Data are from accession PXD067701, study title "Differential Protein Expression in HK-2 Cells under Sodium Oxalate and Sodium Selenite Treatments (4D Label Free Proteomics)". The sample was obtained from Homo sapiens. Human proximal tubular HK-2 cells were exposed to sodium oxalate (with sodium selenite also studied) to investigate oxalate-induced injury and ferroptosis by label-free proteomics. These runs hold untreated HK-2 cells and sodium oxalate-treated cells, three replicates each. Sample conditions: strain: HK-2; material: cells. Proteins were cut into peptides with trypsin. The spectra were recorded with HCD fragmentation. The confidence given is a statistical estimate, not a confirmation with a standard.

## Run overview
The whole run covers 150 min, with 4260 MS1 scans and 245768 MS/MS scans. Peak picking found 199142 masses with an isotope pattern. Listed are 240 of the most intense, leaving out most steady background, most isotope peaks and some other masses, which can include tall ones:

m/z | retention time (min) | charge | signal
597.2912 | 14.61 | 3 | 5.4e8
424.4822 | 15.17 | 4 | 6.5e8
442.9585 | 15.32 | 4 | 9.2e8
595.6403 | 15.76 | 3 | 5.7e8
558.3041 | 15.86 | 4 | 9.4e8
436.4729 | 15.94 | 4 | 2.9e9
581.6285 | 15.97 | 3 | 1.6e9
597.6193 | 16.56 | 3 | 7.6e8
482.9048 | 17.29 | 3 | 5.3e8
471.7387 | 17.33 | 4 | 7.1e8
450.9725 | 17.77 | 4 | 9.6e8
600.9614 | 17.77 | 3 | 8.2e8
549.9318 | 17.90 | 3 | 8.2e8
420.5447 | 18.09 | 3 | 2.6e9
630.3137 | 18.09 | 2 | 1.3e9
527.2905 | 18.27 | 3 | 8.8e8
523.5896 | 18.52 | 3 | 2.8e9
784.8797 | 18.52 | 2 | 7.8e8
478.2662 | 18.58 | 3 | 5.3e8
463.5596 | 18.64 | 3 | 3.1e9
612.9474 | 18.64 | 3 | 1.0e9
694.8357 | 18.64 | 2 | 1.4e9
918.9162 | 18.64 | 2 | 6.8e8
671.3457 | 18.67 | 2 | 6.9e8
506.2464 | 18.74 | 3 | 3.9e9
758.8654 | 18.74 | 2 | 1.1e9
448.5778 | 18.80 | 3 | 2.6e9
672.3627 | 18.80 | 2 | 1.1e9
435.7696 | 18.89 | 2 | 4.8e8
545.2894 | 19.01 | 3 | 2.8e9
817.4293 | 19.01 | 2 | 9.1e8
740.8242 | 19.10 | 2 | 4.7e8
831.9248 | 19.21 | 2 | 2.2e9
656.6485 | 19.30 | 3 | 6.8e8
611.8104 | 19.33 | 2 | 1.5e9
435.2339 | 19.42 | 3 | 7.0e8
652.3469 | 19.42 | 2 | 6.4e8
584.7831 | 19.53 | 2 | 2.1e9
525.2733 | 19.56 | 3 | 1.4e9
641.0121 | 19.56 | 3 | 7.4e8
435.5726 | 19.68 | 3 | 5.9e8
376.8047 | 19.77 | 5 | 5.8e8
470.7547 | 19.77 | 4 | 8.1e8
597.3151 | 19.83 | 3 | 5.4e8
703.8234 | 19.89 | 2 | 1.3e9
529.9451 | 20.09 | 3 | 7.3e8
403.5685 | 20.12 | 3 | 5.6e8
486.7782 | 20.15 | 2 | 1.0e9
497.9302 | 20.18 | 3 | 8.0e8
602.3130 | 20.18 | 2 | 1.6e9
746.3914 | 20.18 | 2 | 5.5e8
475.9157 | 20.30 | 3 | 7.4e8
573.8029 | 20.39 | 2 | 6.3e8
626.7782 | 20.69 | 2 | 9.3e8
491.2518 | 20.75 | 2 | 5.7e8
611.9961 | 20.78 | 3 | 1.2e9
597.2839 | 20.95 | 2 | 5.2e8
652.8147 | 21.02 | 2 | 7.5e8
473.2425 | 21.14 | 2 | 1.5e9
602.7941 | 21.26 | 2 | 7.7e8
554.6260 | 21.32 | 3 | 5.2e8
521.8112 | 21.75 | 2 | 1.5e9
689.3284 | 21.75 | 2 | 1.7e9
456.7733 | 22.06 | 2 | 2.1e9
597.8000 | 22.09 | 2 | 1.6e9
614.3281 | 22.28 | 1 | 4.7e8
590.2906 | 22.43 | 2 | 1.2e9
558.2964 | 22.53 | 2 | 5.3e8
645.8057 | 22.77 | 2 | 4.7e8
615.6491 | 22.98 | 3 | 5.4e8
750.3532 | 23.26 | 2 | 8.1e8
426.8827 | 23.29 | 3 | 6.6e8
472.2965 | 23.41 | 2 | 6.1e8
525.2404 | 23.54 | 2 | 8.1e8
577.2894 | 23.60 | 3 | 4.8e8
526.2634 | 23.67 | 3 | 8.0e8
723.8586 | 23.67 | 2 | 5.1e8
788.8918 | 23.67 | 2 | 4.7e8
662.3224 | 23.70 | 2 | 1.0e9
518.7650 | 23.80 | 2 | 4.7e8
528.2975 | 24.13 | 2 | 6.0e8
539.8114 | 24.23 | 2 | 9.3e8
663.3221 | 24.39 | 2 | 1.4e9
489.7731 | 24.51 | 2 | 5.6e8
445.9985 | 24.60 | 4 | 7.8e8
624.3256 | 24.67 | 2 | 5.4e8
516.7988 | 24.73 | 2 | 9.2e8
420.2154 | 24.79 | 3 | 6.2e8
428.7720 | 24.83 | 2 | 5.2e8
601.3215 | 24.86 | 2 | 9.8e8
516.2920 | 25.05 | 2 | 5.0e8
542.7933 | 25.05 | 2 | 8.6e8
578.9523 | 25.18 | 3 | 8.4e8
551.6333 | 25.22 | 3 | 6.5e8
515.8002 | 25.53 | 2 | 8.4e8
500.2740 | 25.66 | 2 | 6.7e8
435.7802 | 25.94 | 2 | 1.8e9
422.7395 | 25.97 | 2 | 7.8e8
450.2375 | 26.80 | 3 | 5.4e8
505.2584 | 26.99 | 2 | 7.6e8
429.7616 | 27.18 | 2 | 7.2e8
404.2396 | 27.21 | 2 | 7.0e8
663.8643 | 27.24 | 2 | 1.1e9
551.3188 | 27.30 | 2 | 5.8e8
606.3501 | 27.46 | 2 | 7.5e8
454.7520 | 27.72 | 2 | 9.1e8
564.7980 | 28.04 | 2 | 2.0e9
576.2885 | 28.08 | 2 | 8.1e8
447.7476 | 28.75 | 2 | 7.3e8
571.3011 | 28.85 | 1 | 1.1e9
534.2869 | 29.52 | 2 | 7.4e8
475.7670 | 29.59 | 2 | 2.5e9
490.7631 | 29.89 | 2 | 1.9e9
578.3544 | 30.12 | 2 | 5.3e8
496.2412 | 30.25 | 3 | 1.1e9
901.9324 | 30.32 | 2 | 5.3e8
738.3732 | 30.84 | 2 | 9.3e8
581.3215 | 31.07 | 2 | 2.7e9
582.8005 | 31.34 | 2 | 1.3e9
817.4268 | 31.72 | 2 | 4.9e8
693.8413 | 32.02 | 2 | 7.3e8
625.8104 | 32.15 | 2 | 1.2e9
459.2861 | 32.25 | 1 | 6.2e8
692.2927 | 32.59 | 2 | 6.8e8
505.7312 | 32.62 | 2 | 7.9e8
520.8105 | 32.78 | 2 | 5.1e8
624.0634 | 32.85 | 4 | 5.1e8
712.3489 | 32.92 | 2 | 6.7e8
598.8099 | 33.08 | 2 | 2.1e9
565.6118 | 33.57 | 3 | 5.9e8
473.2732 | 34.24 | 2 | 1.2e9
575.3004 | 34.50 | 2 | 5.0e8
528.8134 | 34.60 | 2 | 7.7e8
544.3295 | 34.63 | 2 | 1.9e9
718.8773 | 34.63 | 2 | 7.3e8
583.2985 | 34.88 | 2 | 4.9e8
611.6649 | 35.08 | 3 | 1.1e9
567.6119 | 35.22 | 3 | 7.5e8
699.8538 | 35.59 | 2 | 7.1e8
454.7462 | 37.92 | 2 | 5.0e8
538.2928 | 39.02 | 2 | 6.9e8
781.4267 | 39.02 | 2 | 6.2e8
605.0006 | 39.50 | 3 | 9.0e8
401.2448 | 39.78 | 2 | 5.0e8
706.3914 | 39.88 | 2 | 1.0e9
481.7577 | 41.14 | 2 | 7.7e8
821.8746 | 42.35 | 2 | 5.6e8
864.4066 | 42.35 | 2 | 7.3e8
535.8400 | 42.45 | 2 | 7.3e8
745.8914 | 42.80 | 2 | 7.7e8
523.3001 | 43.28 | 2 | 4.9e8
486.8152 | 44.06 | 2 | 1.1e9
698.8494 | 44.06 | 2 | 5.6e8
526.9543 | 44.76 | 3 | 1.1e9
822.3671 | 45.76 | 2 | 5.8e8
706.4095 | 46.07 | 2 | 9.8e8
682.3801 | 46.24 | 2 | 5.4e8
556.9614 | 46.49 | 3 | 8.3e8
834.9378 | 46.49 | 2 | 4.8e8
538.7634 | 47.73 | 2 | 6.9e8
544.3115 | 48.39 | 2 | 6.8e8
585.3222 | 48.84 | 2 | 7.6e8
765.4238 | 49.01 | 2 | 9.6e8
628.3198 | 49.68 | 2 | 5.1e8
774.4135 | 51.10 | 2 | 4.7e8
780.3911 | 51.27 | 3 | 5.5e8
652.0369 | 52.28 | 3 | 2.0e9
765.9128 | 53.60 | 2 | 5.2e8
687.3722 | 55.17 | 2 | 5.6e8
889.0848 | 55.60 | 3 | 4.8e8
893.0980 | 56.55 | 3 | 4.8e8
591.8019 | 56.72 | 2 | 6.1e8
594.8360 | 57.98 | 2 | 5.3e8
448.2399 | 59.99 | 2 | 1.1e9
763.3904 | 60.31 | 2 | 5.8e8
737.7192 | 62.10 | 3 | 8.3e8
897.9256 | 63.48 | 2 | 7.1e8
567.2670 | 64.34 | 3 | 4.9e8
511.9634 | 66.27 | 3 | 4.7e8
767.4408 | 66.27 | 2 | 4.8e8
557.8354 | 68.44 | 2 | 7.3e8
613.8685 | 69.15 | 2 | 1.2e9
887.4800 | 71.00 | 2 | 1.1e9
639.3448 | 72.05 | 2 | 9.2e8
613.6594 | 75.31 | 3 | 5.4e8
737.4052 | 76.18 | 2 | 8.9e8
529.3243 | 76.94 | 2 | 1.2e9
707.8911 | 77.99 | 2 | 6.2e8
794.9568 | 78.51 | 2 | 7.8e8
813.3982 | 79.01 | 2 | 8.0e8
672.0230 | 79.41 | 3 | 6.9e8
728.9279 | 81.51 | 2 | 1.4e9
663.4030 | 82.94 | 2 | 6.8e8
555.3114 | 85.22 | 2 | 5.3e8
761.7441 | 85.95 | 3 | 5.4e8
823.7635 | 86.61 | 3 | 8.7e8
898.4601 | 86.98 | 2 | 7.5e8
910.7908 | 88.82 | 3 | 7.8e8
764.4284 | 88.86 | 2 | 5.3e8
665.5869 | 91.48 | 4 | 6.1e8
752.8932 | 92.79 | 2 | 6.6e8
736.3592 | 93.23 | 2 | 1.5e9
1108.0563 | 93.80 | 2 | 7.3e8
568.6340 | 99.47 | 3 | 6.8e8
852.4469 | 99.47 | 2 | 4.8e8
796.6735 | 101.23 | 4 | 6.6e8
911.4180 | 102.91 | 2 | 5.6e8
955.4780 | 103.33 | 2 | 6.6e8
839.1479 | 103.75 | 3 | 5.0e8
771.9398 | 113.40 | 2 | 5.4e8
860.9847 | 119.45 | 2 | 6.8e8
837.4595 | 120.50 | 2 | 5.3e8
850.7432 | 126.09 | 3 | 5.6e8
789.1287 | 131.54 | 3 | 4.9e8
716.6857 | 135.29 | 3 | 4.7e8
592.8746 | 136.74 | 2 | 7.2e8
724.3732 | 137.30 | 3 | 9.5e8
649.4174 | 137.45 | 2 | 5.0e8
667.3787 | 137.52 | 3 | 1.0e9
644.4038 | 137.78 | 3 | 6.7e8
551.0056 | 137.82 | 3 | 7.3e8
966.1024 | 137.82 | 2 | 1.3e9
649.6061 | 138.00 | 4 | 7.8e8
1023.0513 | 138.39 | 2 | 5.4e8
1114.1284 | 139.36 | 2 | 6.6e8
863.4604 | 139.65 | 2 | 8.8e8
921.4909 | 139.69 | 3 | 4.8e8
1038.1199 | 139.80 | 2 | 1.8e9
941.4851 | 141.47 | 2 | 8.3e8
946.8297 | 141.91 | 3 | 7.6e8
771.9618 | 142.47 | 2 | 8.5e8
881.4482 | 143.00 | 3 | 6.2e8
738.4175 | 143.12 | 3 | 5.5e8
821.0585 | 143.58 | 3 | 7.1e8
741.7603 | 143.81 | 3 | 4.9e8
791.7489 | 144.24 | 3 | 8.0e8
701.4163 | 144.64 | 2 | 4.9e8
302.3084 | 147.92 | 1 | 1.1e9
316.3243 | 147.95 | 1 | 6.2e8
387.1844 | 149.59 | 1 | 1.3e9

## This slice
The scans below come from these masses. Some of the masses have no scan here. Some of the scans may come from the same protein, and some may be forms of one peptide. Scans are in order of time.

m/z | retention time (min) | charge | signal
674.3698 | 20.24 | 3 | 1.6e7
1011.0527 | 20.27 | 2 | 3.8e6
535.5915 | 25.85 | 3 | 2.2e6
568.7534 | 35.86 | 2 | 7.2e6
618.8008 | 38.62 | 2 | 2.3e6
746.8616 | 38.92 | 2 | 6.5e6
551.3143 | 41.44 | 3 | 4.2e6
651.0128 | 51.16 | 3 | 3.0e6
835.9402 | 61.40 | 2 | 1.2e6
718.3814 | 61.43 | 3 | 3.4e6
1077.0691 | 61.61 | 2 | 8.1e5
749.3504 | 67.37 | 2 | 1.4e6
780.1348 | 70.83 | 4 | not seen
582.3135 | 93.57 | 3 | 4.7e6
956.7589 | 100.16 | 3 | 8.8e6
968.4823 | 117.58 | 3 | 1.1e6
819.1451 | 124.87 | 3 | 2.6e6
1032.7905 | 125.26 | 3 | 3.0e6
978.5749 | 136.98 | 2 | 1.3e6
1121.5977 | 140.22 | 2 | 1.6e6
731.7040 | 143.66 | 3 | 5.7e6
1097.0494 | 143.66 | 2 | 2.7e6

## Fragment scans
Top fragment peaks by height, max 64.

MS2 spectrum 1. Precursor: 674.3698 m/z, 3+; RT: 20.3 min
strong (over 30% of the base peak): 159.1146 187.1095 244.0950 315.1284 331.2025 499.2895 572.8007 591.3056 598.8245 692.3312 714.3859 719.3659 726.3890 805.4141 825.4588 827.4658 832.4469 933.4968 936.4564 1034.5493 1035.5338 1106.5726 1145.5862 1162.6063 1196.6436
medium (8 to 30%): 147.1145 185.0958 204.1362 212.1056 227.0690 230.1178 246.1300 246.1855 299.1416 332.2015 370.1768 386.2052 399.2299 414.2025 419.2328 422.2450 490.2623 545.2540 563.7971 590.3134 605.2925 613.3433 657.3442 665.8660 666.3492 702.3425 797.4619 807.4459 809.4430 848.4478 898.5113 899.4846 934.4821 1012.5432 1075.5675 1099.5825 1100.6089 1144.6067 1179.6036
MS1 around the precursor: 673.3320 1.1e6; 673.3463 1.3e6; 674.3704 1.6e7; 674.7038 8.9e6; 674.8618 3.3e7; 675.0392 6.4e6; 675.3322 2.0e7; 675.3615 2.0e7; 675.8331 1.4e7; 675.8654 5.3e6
Likeliest peptide: TSSKPPGAVPSNALTNPAPSK [99%]
Fragment ions:
825.4588: b9
331.2025: y3
726.3890: b8
598.8245: y12(2+)
499.2895: y5
827.4658: y8
714.3859: y7
1106.5726: b12-17
1196.6436: y12
147.1145: y1
1099.5825: y11
422.2450: PPGAV internal
1012.5432: y10
898.5113: y9
370.1768: PSNA internal
590.3134: y12-17(2+)
807.4459: b9-18
613.3433: y6
797.4619: a9
809.4430: y17(2+)
386.2052: b4-18
1179.6036: y12-17

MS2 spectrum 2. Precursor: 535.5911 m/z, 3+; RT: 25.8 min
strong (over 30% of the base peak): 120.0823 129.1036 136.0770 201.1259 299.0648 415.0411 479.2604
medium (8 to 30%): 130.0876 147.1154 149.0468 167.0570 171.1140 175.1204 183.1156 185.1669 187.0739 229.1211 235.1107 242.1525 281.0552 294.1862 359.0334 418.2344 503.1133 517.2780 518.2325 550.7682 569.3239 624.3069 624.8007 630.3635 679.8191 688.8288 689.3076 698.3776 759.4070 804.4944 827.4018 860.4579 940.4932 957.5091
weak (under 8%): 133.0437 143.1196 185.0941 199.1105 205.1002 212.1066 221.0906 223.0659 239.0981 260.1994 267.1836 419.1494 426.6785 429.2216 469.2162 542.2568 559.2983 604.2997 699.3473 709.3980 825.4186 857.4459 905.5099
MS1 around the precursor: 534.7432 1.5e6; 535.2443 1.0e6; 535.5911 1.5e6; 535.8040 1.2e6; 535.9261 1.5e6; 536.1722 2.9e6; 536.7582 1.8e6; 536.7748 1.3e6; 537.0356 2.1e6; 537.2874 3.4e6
Likeliest peptide: DLEFC[Carbamidomethyl]LEEHREK [99%]
Fragment ions:
201.1259: a2
129.1036: y1-18
120.0823: imm(F)
147.1154: y1
624.3069: y9(2+)
229.1211: b2
688.8288: y10(2+)
679.8191: y10-18(2+)
550.7682: y8(2+)
827.4018: y6
940.4932: y7
130.0876: y1-17
569.3239: y4
698.3776: y5
133.0437: imm(C(cam))
542.2568: y8-17(2+)

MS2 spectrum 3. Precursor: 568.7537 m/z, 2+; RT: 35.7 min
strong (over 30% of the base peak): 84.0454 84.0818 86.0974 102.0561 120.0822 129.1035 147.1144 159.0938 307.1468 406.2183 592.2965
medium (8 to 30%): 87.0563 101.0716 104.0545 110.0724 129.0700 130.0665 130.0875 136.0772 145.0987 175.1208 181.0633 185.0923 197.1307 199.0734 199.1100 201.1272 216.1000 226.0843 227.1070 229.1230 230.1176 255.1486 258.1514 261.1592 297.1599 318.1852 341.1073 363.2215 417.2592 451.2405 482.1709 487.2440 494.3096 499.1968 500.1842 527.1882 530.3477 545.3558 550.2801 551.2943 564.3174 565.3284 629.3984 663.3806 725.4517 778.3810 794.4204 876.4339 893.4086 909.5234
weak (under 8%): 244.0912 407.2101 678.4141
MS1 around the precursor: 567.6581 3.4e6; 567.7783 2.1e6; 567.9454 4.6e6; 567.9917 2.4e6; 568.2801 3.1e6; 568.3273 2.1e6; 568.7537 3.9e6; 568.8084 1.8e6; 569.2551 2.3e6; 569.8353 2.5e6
Likeliest peptide: ENDWWVC[Carbamidomethyl]K [99%]
Fragment ions:
307.1468: y2
159.0938: imm(W)
129.1035: y1-18
147.1144: y1
592.2965: y4
84.0818: imm(K-17)
102.0561: a1
84.0454: imm(E-18)
406.2183: y3
130.0875: y1-17
226.0843: b2-18
216.1000: a2
87.0563: imm(N)
778.3810: y5
341.1073: b3-18
893.4086: y6
527.1882: b4-18
244.0912: b2

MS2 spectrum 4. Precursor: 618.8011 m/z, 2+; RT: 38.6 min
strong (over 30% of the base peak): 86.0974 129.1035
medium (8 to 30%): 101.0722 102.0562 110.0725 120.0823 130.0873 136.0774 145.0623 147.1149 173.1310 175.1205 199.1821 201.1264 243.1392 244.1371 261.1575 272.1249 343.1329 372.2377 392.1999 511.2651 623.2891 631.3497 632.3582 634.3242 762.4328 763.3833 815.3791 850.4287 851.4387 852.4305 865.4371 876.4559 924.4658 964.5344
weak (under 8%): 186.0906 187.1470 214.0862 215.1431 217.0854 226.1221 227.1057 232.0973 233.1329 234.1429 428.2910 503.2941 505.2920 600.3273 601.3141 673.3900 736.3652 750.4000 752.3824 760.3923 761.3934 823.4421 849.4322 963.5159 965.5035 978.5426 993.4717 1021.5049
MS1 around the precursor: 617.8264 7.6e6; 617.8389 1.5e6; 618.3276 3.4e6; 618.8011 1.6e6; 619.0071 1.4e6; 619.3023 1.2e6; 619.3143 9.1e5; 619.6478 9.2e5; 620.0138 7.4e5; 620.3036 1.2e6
Likeliest peptide: SGSELEELMNK [99%]
Fragment ions:
86.0974: imm(L/I)
129.1035: y1-18
763.3833: y6
147.1149: y1
876.4559: y7
102.0562: imm(E)
145.0623: b2
634.3242: y5
130.0873: y1-17
261.1575: y2
392.1999: y3
343.1329: b4-18
505.2920: y4
232.0973: b3
214.0862: b3-18

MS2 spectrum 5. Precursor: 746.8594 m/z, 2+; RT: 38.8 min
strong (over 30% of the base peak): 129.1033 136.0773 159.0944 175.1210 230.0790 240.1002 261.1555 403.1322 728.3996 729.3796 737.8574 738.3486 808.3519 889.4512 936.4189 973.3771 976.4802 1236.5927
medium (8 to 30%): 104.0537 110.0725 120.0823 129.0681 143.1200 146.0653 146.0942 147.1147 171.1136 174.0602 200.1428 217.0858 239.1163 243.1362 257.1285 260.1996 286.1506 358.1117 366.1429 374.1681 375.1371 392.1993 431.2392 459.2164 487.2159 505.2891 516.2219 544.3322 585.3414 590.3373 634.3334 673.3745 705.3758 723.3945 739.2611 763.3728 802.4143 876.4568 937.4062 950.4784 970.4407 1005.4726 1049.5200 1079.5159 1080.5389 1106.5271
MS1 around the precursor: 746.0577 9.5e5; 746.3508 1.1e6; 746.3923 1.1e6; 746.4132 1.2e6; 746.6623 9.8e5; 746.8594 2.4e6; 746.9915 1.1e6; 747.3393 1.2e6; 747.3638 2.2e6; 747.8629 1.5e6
Compared with scan 4, this peptide measures about 256.12 Da heavier. Recurring here: scan 4's y1, y2, y3, y4, y5, y6 and y7.
Likeliest peptide: QQSGSELEELMNK [99%]
Fragment ions:
737.8574: precursor-18(2+)
129.1033: y1-18
240.1002: b2-17
1236.5927: y11
738.3486: precursor-17(2+)
261.1555: y2
392.1993: y3
147.1147: y1
763.3728: y6
505.2891: y4
459.2164: SELE internal
876.4568: y7
970.4407: b9-18
634.3334: y5
239.1163: b2-18
104.0537: imm(M)
257.1285: b2

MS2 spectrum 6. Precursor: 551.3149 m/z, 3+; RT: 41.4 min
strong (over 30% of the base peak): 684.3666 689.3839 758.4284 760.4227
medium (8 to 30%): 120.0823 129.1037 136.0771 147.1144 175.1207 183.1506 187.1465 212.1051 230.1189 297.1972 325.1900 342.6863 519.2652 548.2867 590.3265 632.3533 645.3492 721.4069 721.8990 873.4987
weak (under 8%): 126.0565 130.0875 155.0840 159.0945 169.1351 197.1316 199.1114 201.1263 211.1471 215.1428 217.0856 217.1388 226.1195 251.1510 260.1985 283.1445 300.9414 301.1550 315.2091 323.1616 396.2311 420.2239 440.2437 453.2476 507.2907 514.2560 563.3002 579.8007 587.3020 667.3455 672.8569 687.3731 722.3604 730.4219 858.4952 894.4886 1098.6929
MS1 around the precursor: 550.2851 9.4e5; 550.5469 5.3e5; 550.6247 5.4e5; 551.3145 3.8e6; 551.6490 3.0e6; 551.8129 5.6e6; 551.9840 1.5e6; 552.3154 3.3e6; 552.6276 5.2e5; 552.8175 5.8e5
Likeliest peptide: LPPPQGPAPIPFQHR [99%]
Fragment ions:
684.3666: y5
758.4284: b8
342.6863: y5(2+)
120.0823: imm(F)
721.4069: y13(2+)
183.1506: a2
175.1207: y1
548.2867: PPQGPA internal
212.1051: y3-17(2+)
590.3265: b6
894.4886: y7
587.3020: y4
283.1445: PQG internal
211.1471: b2
440.2437: y3
667.3455: y5-17
672.8569: y12(2+)
687.3731: b7
226.1195: GPA internal

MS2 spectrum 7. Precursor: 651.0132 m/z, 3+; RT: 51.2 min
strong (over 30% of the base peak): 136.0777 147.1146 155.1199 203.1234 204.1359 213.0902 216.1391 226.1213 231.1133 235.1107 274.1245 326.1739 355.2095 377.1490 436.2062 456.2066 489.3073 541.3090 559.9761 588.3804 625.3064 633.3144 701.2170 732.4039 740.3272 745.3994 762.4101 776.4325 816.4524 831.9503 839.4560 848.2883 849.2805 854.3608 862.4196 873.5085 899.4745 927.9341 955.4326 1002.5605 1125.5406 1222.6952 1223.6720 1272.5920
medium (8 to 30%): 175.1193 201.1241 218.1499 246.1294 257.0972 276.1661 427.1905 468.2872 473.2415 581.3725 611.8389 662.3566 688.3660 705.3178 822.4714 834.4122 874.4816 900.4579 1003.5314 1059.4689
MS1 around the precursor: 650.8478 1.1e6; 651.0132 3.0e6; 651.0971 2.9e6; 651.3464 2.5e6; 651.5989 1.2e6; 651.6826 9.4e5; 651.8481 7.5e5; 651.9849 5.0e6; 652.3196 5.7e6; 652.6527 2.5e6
Likeliest peptide: IC[Carbamidomethyl]PQETPLLHSLTQEGK [90%]
Fragment ions:
839.4560: y15(2+)
274.1245: b2
1222.6952: y11
204.1359: y2
899.4745: y8
762.4101: y7
147.1146: y1
246.1294: a2
611.8389: y11(2+)

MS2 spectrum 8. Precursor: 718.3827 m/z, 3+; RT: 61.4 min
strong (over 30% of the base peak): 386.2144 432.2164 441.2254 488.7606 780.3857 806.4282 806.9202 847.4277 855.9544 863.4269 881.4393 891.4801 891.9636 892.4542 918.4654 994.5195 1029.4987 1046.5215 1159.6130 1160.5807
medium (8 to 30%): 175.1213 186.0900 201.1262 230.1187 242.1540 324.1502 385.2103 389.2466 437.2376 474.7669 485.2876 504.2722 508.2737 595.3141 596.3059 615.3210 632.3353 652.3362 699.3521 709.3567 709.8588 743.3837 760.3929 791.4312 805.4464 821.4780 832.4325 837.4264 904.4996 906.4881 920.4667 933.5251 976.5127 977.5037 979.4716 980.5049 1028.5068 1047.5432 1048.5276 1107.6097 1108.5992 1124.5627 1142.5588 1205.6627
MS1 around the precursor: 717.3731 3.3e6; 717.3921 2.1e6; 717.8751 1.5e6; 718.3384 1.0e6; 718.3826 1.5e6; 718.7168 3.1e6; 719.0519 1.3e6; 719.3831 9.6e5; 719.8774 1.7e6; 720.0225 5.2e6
Likeliest peptide: HWIASGQTLLQASQQDLEK [99%]
Fragment ions:
918.4654: y8
847.4277: y7
881.4393: b8
863.4269: b8-18
432.2164: b8-18(2+)
1046.5215: y9
994.5195: b9
1029.4987: y9-17
1159.6130: y10
780.3857: b7
441.2254: b8(2+)
488.7606: b9-18(2+)
976.5127: b9-18
632.3353: y5
977.5037: b9-17
324.1502: b2
1107.6097: b10
504.2722: y4
230.1187: QT internal
595.3141: b5
906.4881: y17-18(2+)
508.2737: b4
760.3929: y6
437.2376: b3
242.1540: LQ internal
186.0900: GQ internal
1028.5068: y9-18
652.3362: b6
389.2466: y3

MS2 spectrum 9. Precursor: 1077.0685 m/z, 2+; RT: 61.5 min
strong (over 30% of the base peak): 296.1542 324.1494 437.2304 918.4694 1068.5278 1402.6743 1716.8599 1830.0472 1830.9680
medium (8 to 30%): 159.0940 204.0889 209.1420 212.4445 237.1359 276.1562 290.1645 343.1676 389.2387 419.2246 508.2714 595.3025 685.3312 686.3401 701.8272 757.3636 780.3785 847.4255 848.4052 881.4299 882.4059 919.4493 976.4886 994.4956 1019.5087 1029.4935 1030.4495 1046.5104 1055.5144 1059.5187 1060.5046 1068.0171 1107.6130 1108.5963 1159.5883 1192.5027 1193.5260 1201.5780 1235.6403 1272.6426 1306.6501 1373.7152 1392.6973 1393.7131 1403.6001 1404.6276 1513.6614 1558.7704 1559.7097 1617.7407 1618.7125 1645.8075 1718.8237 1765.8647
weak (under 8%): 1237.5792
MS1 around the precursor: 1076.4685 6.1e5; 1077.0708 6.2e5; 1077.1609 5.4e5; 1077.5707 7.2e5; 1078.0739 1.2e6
Same neutral mass as scan 8, in a different charge state and at about the same time. The peaks in common include that scan's b7, b8, b10, y3, y7, y8, y9 and y10.
Likeliest peptide: HWIASGQTLLQASQQDLEK [99%]
Fragment ions:
324.1494: b2
296.1542: a2
1068.5278: precursor-17(2+)
1716.8599: y16
437.2304: b3
918.4694: y8
847.4255: y7
1046.5104: y9
1107.6130: b10
419.2246: b3-18
1159.5883: y10
1235.6403: b11
1645.8075: y15
994.4956: b9
1393.7131: b13
508.2714: b4
1373.7152: y12
389.2387: y3
780.3785: b7
881.4299: b8
1029.4935: y9-17
159.0940: imm(W)
595.3025: b5
276.1562: y2
976.4886: b9-18

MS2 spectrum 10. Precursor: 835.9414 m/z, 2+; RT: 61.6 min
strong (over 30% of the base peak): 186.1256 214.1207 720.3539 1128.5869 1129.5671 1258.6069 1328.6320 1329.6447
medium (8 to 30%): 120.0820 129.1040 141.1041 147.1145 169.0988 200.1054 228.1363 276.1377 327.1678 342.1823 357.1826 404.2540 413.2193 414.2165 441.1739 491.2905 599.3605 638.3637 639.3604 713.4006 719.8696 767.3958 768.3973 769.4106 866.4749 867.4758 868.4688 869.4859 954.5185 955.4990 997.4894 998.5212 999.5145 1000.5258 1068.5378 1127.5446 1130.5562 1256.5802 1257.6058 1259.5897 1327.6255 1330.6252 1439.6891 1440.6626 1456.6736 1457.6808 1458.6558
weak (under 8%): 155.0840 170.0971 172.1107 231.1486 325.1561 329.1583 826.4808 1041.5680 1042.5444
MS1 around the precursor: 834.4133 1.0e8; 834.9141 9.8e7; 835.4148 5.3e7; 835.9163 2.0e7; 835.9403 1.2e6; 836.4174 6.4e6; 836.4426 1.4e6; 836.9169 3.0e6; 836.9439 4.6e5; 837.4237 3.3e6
Likeliest peptide: LNEWSSQINPDLVR [85%]
Fragment ions:
1128.5869: y10
954.5185: y8
228.1363: b2
713.4006: y6
357.1826: b3
599.3605: y5
1041.5680: y9
826.4808: y7

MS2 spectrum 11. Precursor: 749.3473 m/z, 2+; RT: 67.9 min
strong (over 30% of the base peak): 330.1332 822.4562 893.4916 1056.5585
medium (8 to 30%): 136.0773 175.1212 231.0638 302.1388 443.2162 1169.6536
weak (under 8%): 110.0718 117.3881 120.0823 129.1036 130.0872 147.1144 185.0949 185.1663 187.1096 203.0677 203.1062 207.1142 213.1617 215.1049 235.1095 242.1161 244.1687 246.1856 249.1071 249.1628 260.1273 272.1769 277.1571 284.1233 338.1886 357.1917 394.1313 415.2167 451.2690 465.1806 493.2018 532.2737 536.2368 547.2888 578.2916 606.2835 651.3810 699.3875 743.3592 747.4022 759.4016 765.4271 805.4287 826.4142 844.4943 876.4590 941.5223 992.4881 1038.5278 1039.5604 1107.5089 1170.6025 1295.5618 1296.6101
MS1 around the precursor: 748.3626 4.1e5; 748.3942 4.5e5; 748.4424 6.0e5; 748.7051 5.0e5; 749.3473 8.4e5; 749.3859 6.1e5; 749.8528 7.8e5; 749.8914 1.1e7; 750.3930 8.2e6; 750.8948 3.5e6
Likeliest peptide: TTGMDGGMSIWDVK [85%]
Fragment ions:
129.1036: y1-18
1107.5089: y10
992.4881: y9
147.1144: y1
130.0872: y1-17
1295.5618: y12
547.2888: y4
242.1161: b3-18
260.1273: b3
203.1062: b2
246.1856: y2
185.0949: b2-18
747.4022: y6

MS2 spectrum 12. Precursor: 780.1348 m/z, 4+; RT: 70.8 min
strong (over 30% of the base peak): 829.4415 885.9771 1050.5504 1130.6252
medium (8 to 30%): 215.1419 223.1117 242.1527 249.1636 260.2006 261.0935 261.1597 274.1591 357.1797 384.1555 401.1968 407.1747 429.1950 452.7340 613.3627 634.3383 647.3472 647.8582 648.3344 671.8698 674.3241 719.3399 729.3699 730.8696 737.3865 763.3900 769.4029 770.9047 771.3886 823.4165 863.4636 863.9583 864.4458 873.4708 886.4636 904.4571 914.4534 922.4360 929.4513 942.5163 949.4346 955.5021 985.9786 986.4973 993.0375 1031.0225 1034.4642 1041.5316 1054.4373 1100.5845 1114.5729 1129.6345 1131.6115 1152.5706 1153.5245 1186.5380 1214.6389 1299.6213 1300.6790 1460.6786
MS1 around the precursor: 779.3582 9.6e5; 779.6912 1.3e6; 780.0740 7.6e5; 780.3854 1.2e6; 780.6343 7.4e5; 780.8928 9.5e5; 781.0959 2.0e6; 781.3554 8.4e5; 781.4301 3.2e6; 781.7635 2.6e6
Likeliest peptide: SGQAGYVPC[Carbamidomethyl]NILGEARPEDAGAPFEQAGQK [60%]
Fragment ions:
886.4636: y8-18
452.7340: y8(2+)
929.4513: y18(2+)
985.9786: y19(2+)
904.4571: y8
384.1555: b5-17
674.3241: y13(2+)
1299.6213: b13-18
1034.4642: b20-18(2+)

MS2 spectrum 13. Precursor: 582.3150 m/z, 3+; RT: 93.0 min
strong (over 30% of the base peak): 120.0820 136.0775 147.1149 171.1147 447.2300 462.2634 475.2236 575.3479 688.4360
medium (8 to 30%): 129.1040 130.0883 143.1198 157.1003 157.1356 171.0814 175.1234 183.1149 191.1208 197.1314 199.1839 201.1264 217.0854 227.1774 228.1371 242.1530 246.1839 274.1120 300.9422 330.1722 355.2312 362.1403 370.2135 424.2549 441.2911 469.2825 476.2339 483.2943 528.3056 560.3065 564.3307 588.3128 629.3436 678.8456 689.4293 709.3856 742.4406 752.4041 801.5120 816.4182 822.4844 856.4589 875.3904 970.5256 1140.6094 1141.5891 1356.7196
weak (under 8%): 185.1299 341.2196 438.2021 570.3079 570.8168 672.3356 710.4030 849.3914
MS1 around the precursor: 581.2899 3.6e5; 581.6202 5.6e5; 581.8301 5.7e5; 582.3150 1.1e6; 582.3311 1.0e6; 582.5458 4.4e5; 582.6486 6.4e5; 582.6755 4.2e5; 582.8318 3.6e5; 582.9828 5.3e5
Likeliest peptide: IGAFSEGINNLTHMLK [99%]
Fragment ions:
120.0820: imm(F)
147.1149: y1
171.1147: b2
970.5256: y8
242.1530: b3
129.1040: y1-18
629.3436: y5
1140.6094: y10
130.0883: y1-17
528.3056: y4
816.4182: y15(2+)
678.8456: y12(2+)
143.1198: a2
856.4589: y7
742.4406: y6
1356.7196: y12
752.4041: y13(2+)
570.8168: y10(2+)

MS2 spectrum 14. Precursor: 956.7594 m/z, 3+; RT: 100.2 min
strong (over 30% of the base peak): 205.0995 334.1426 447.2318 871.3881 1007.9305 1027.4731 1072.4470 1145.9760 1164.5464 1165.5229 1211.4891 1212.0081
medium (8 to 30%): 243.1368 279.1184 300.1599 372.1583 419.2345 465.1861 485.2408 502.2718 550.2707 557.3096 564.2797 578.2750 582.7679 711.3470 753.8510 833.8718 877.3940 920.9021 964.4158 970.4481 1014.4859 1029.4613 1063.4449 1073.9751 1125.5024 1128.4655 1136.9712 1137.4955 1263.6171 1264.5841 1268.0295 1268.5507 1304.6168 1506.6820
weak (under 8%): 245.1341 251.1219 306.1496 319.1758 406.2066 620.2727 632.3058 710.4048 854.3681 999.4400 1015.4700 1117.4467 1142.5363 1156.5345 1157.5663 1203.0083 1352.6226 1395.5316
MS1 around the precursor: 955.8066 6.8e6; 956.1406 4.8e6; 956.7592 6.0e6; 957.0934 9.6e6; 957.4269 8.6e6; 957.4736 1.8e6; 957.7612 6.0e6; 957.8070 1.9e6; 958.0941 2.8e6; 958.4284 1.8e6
Likeliest peptide: FGELMFESSSSC[Carbamidomethyl]GWVHGVC[Carbamidomethyl]FSASGSR [99%]
Fragment ions:
1145.9760: y21(2+)
334.1426: b3
1164.5464: y11
1007.9305: y19(2+)
1027.4731: y10
1072.4470: y20(2+)
1211.4891: y22(2+)
205.0995: b2
871.3881: y8
447.2318: b4
1263.6171: y12
964.4158: y18(2+)
300.1599: GEL internal
920.9021: y17(2+)
1063.4449: y20-18(2+)
877.3940: y16(2+)
419.2345: a4
582.7679: y11(2+)
970.4481: y9
1506.6820: y14
243.1368: EL internal
564.2797: y6
833.8718: y15(2+)
578.2750: b5
1136.9712: y21-18(2+)
1268.0295: y23(2+)
1137.4955: y21-17(2+)
550.2707: a5
279.1184: MF internal
753.8510: y14(2+)
711.3470: y7
999.4400: b18(2+)
1203.0083: y22-17(2+)
245.1341: LM internal
632.3058: y12(2+)
406.2066: y4
251.1219: MF-28 internal
306.1496: a3
319.1758: y3
854.3681: b7

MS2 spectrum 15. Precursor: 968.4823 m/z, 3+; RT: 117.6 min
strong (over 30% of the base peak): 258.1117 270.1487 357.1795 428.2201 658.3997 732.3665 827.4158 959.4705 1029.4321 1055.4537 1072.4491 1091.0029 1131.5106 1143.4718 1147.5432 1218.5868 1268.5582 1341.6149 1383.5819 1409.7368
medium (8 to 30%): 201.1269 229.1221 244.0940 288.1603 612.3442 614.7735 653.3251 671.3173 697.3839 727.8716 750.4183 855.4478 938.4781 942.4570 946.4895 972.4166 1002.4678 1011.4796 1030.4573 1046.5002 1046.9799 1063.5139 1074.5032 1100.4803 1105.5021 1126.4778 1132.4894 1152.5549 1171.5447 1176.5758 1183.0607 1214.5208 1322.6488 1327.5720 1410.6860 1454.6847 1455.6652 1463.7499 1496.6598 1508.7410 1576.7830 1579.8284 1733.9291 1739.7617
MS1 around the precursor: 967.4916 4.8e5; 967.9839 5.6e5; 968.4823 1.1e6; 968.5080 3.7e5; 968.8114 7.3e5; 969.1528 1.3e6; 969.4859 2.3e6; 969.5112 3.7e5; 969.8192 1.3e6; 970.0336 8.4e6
Likeliest peptide: STVLSLDWHPNNVLLAAGSC[Carbamidomethyl]DFK[Carbamyl]C[Carbamidomethyl]R [40%]
Fragment ions:
1072.4491: y8
1143.4718: y9
270.1487: b3-18
827.4158: y14(2+)
732.3665: b13(2+)
1214.5208: y10
1327.5720: y11
288.1603: b3
1576.7830: b14
1463.7499: b13
653.3251: y4

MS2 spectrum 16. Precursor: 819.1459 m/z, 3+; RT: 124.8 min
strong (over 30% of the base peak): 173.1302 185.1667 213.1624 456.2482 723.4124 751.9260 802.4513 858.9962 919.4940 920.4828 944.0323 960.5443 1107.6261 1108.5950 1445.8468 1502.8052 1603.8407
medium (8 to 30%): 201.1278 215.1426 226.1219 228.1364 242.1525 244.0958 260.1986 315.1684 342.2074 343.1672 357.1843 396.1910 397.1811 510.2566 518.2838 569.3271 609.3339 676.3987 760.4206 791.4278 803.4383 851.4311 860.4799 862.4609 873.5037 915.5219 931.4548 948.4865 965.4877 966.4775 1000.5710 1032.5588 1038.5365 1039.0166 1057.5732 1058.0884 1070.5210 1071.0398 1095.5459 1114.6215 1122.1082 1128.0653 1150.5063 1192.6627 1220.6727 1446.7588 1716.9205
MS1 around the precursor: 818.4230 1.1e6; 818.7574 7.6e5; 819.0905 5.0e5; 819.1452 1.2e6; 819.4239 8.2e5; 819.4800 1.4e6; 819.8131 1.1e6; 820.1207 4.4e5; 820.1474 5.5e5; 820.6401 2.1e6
Likeliest peptide: IVENLGILTGPQLFSLNKEELK [99%]
Fragment ions:
185.1667: a2
944.0323: y17(2+)
858.9962: y15(2+)
213.1624: b2
802.4513: y14(2+)
751.9260: y13(2+)
1107.6261: b11
1502.8052: y13
960.5443: y8
1603.8407: y14
723.4124: y12(2+)
456.2482: b4
228.1364: NL internal
260.1986: y2
1220.6727: y10
1122.1082: y20(2+)
915.5219: y16(2+)
569.3271: b5
342.2074: b3
1000.5710: y18(2+)
1716.9205: y15
609.3339: b6-17
760.4206: y6
518.2838: y4
315.1684: SLN internal
873.5037: y7

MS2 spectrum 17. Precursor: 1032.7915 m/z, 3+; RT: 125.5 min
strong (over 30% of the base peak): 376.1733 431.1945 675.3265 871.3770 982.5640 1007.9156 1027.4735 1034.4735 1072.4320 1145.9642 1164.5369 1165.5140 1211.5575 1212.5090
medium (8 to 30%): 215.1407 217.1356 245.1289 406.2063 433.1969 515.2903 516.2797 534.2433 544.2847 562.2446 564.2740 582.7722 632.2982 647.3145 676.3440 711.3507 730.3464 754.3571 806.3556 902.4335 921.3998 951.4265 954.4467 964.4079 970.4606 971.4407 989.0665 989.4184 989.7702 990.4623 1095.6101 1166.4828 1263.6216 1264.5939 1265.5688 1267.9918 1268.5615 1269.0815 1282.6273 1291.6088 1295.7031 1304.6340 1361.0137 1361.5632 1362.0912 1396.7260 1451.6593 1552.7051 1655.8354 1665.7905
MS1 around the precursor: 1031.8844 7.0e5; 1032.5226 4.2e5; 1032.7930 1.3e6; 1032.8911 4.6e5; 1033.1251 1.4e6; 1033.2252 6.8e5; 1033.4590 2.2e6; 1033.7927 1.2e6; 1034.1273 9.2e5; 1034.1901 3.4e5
Compared with scan 14, this peptide measures about 228.10 Da heavier. The peaks in common include that scan's y10, y11, y11(2+), y12(2+), y18(2+), y19(2+), y20(2+) and y21(2+). Moved by the same mass: scan 14's b2 to 433.1969 (b4 here), b4 to 675.3265 (b6 here), b5 to 806.3556 (b7 here).
Likeliest peptide: MPFGELMFESSSSC[Carbamidomethyl]GWVHGVC[Carbamidomethyl]FSASGSR [99%]
Fragment ions:
1027.4735: y10
1164.5369: y11
1145.9642: y21(2+)
675.3265: b6
1007.9156: y19(2+)
871.3770: y8
1072.4320: y20(2+)
376.1733: b3
431.1945: PFGE internal
582.7722: y11(2+)
806.3556: b7
964.4079: y18(2+)
564.2740: y6
245.1289: y2-17
433.1969: b4
406.2063: y4
632.2982: y12(2+)
711.3507: y7

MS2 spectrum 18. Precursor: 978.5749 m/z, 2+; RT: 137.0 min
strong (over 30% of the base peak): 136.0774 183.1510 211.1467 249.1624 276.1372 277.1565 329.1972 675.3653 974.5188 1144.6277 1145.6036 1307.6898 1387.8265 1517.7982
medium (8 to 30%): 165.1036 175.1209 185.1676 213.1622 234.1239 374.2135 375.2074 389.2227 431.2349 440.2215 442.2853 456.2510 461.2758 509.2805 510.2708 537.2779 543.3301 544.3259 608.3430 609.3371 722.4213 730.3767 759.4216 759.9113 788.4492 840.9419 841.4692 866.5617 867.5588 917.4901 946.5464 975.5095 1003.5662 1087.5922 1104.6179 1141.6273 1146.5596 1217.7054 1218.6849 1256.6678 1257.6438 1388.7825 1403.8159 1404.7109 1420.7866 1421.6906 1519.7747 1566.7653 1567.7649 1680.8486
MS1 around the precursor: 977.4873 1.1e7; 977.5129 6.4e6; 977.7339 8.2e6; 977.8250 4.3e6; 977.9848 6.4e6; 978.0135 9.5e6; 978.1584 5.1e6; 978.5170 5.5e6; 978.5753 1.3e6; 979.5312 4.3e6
Against scan 16, the neutral mass is about 499.28 Da lighter. The peaks in common include that scan's b2 and b4. Moved by the same mass: scan 16's y8 to 461.2758 (y4 here).
Likeliest peptide: IVENLGILTGPQLFSLNK [90%]
Fragment ions:
1387.8265: y13
1217.7054: y11
1003.5662: y9
1104.6179: y10
1087.5922: y10-17
1218.6849: b12-17
456.2510: b4
609.3371: b6-17
946.5464: y8
185.1676: a2
461.2758: y4
213.1622: b2
608.3430: y5
722.4213: b7-17

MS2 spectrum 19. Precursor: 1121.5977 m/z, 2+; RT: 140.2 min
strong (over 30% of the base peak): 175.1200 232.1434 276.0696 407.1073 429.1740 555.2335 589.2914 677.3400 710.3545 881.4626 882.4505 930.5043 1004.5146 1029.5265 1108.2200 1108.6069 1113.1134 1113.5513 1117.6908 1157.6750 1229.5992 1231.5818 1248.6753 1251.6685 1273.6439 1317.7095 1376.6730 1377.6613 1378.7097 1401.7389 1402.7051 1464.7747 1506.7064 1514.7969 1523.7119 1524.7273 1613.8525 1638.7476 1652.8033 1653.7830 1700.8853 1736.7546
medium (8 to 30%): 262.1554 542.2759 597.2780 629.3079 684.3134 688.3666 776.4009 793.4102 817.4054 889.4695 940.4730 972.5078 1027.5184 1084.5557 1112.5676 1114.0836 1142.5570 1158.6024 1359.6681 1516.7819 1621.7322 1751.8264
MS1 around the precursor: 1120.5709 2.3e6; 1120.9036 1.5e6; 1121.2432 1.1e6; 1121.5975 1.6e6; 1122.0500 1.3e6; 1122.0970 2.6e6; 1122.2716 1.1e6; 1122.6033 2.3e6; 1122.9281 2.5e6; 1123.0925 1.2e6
Likeliest peptide: NANELSVLKDEVLEVLEDGR [99%]
Fragment ions:
1514.7969: y13
1401.7389: y12
1273.6439: y11
1700.8853: y15
232.1434: y2
429.1740: b4
589.2914: y5
175.1200: y1
930.5043: y8
1613.8525: y14
710.3545: b7-18
688.3666: y6
1158.6024: y10
817.4054: y7
1084.5557: b10
1112.5676: precursor-18(2+)

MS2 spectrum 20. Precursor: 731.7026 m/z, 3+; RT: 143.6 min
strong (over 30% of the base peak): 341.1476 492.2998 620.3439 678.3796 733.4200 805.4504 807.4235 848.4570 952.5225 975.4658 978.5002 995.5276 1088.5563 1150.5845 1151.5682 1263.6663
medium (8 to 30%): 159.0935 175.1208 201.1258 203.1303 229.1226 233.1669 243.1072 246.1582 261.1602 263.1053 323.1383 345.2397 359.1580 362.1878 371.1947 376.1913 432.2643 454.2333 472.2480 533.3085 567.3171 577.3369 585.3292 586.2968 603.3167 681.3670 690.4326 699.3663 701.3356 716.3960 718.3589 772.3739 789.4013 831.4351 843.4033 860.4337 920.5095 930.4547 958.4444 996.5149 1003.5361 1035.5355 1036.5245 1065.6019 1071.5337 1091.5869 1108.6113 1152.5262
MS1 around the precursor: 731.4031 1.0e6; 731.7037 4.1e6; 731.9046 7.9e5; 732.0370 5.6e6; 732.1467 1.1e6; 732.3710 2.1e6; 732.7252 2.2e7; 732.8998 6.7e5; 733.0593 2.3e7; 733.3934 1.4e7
Likeliest peptide: ETQILNC[Carbamidomethyl]ALDDIEWFVAR [99%]
Fragment ions:
807.4235: y6
678.3796: y5
492.2998: y4
341.1476: b3-18
1035.5355: y8
159.0935: imm(W)
920.5095: y7
472.2480: b4
246.1582: y2
175.1208: y1
359.1580: b3
454.2333: b4-18
567.3171: b5-18
585.3292: b5
930.4547: b8
699.3663: b6
681.3670: b6-18

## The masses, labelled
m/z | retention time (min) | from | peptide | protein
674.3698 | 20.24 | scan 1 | TSSKPPGAVPSNALTNPAPSK | MAVS
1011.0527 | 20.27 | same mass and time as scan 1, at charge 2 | TSSKPPGAVPSNALTNPAPSK | MAVS
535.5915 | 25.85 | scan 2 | DLEFC[Carbamidomethyl]LEEHREK | PPFIBP1
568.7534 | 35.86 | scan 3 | ENDWWVC[Carbamidomethyl]K | ARPC1B
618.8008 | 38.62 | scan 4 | SGSELEELMNK | EPS8L2
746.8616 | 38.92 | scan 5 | QQSGSELEELMNK | EPS8L2
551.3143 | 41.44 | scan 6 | LPPPQGPAPIPFQHR | EPS8L2
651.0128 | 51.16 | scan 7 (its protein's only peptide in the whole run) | IC[Carbamidomethyl]PQETPLLHSLTQEGK | SHROOM2 (rests on one peptide)
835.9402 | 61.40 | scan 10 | LNEWSSQINPDLVR | GCLM
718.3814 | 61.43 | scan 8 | HWIASGQTLLQASQQDLEK | PPFIBP1
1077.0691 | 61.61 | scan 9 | HWIASGQTLLQASQQDLEK | PPFIBP1
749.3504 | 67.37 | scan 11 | TTGMDGGMSIWDVK | ARPC1B
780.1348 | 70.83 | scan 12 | SGQAGYVPC[Carbamidomethyl]NILGEARPEDAGAPFEQAGQK (uncertain) | EPS8L2, if the peptide is right
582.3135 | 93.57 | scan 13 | IGAFSEGINNLTHMLK | PPFIBP1
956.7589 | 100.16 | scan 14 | FGELMFESSSSC[Carbamidomethyl]GWVHGVC[Carbamidomethyl]FSASGSR | ARPC1B
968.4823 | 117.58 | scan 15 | STVLSLDWHPNNVLLAAGSC[Carbamidomethyl]DFK[Carbamyl]C[Carbamidomethyl]R (only a guess) | ARPC1B (or a close relative), if the peptide is right
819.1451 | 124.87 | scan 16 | IVENLGILTGPQLFSLNKEELK | EPS8L2
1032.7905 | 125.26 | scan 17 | MPFGELMFESSSSC[Carbamidomethyl]GWVHGVC[Carbamidomethyl]FSASGSR | ARPC1B
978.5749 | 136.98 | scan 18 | IVENLGILTGPQLFSLNK | EPS8L2
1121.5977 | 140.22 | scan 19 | NANELSVLKDEVLEVLEDGR | EPS8L2
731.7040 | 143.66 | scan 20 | ETQILNC[Carbamidomethyl]ALDDIEWFVAR | EPS8L2
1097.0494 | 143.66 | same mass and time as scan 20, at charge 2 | ETQILNC[Carbamidomethyl]ALDDIEWFVAR | EPS8L2

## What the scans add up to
- Scans 2, 8, 9 and 13: 3 peptides of Liprin-beta-1 (PPFIBP1, Q86W92). These scans cover residues 136-147, 670-688 and 972-987 of its 1011 residues.
- Scans 3, 11, 14 and 17: 4 peptides of Actin-related protein 2/3 complex subunit 1B (ARPC1B, O15143). These scans cover residues 128-135, 189-216 and 347-360 of its 372 residues. Scan 15 may belong here too.
- Scans 4, 5, 6, 16, 18, 19 and 20: 7 peptides of Epidermal growth factor receptor kinase substrate 8-like protein 2 (EPS8L2, Q9H6S3). These scans cover residues 199-213, 255-272, 507-526, 646-667 and 691-703 of its 715 residues. Scan 12 may belong here too.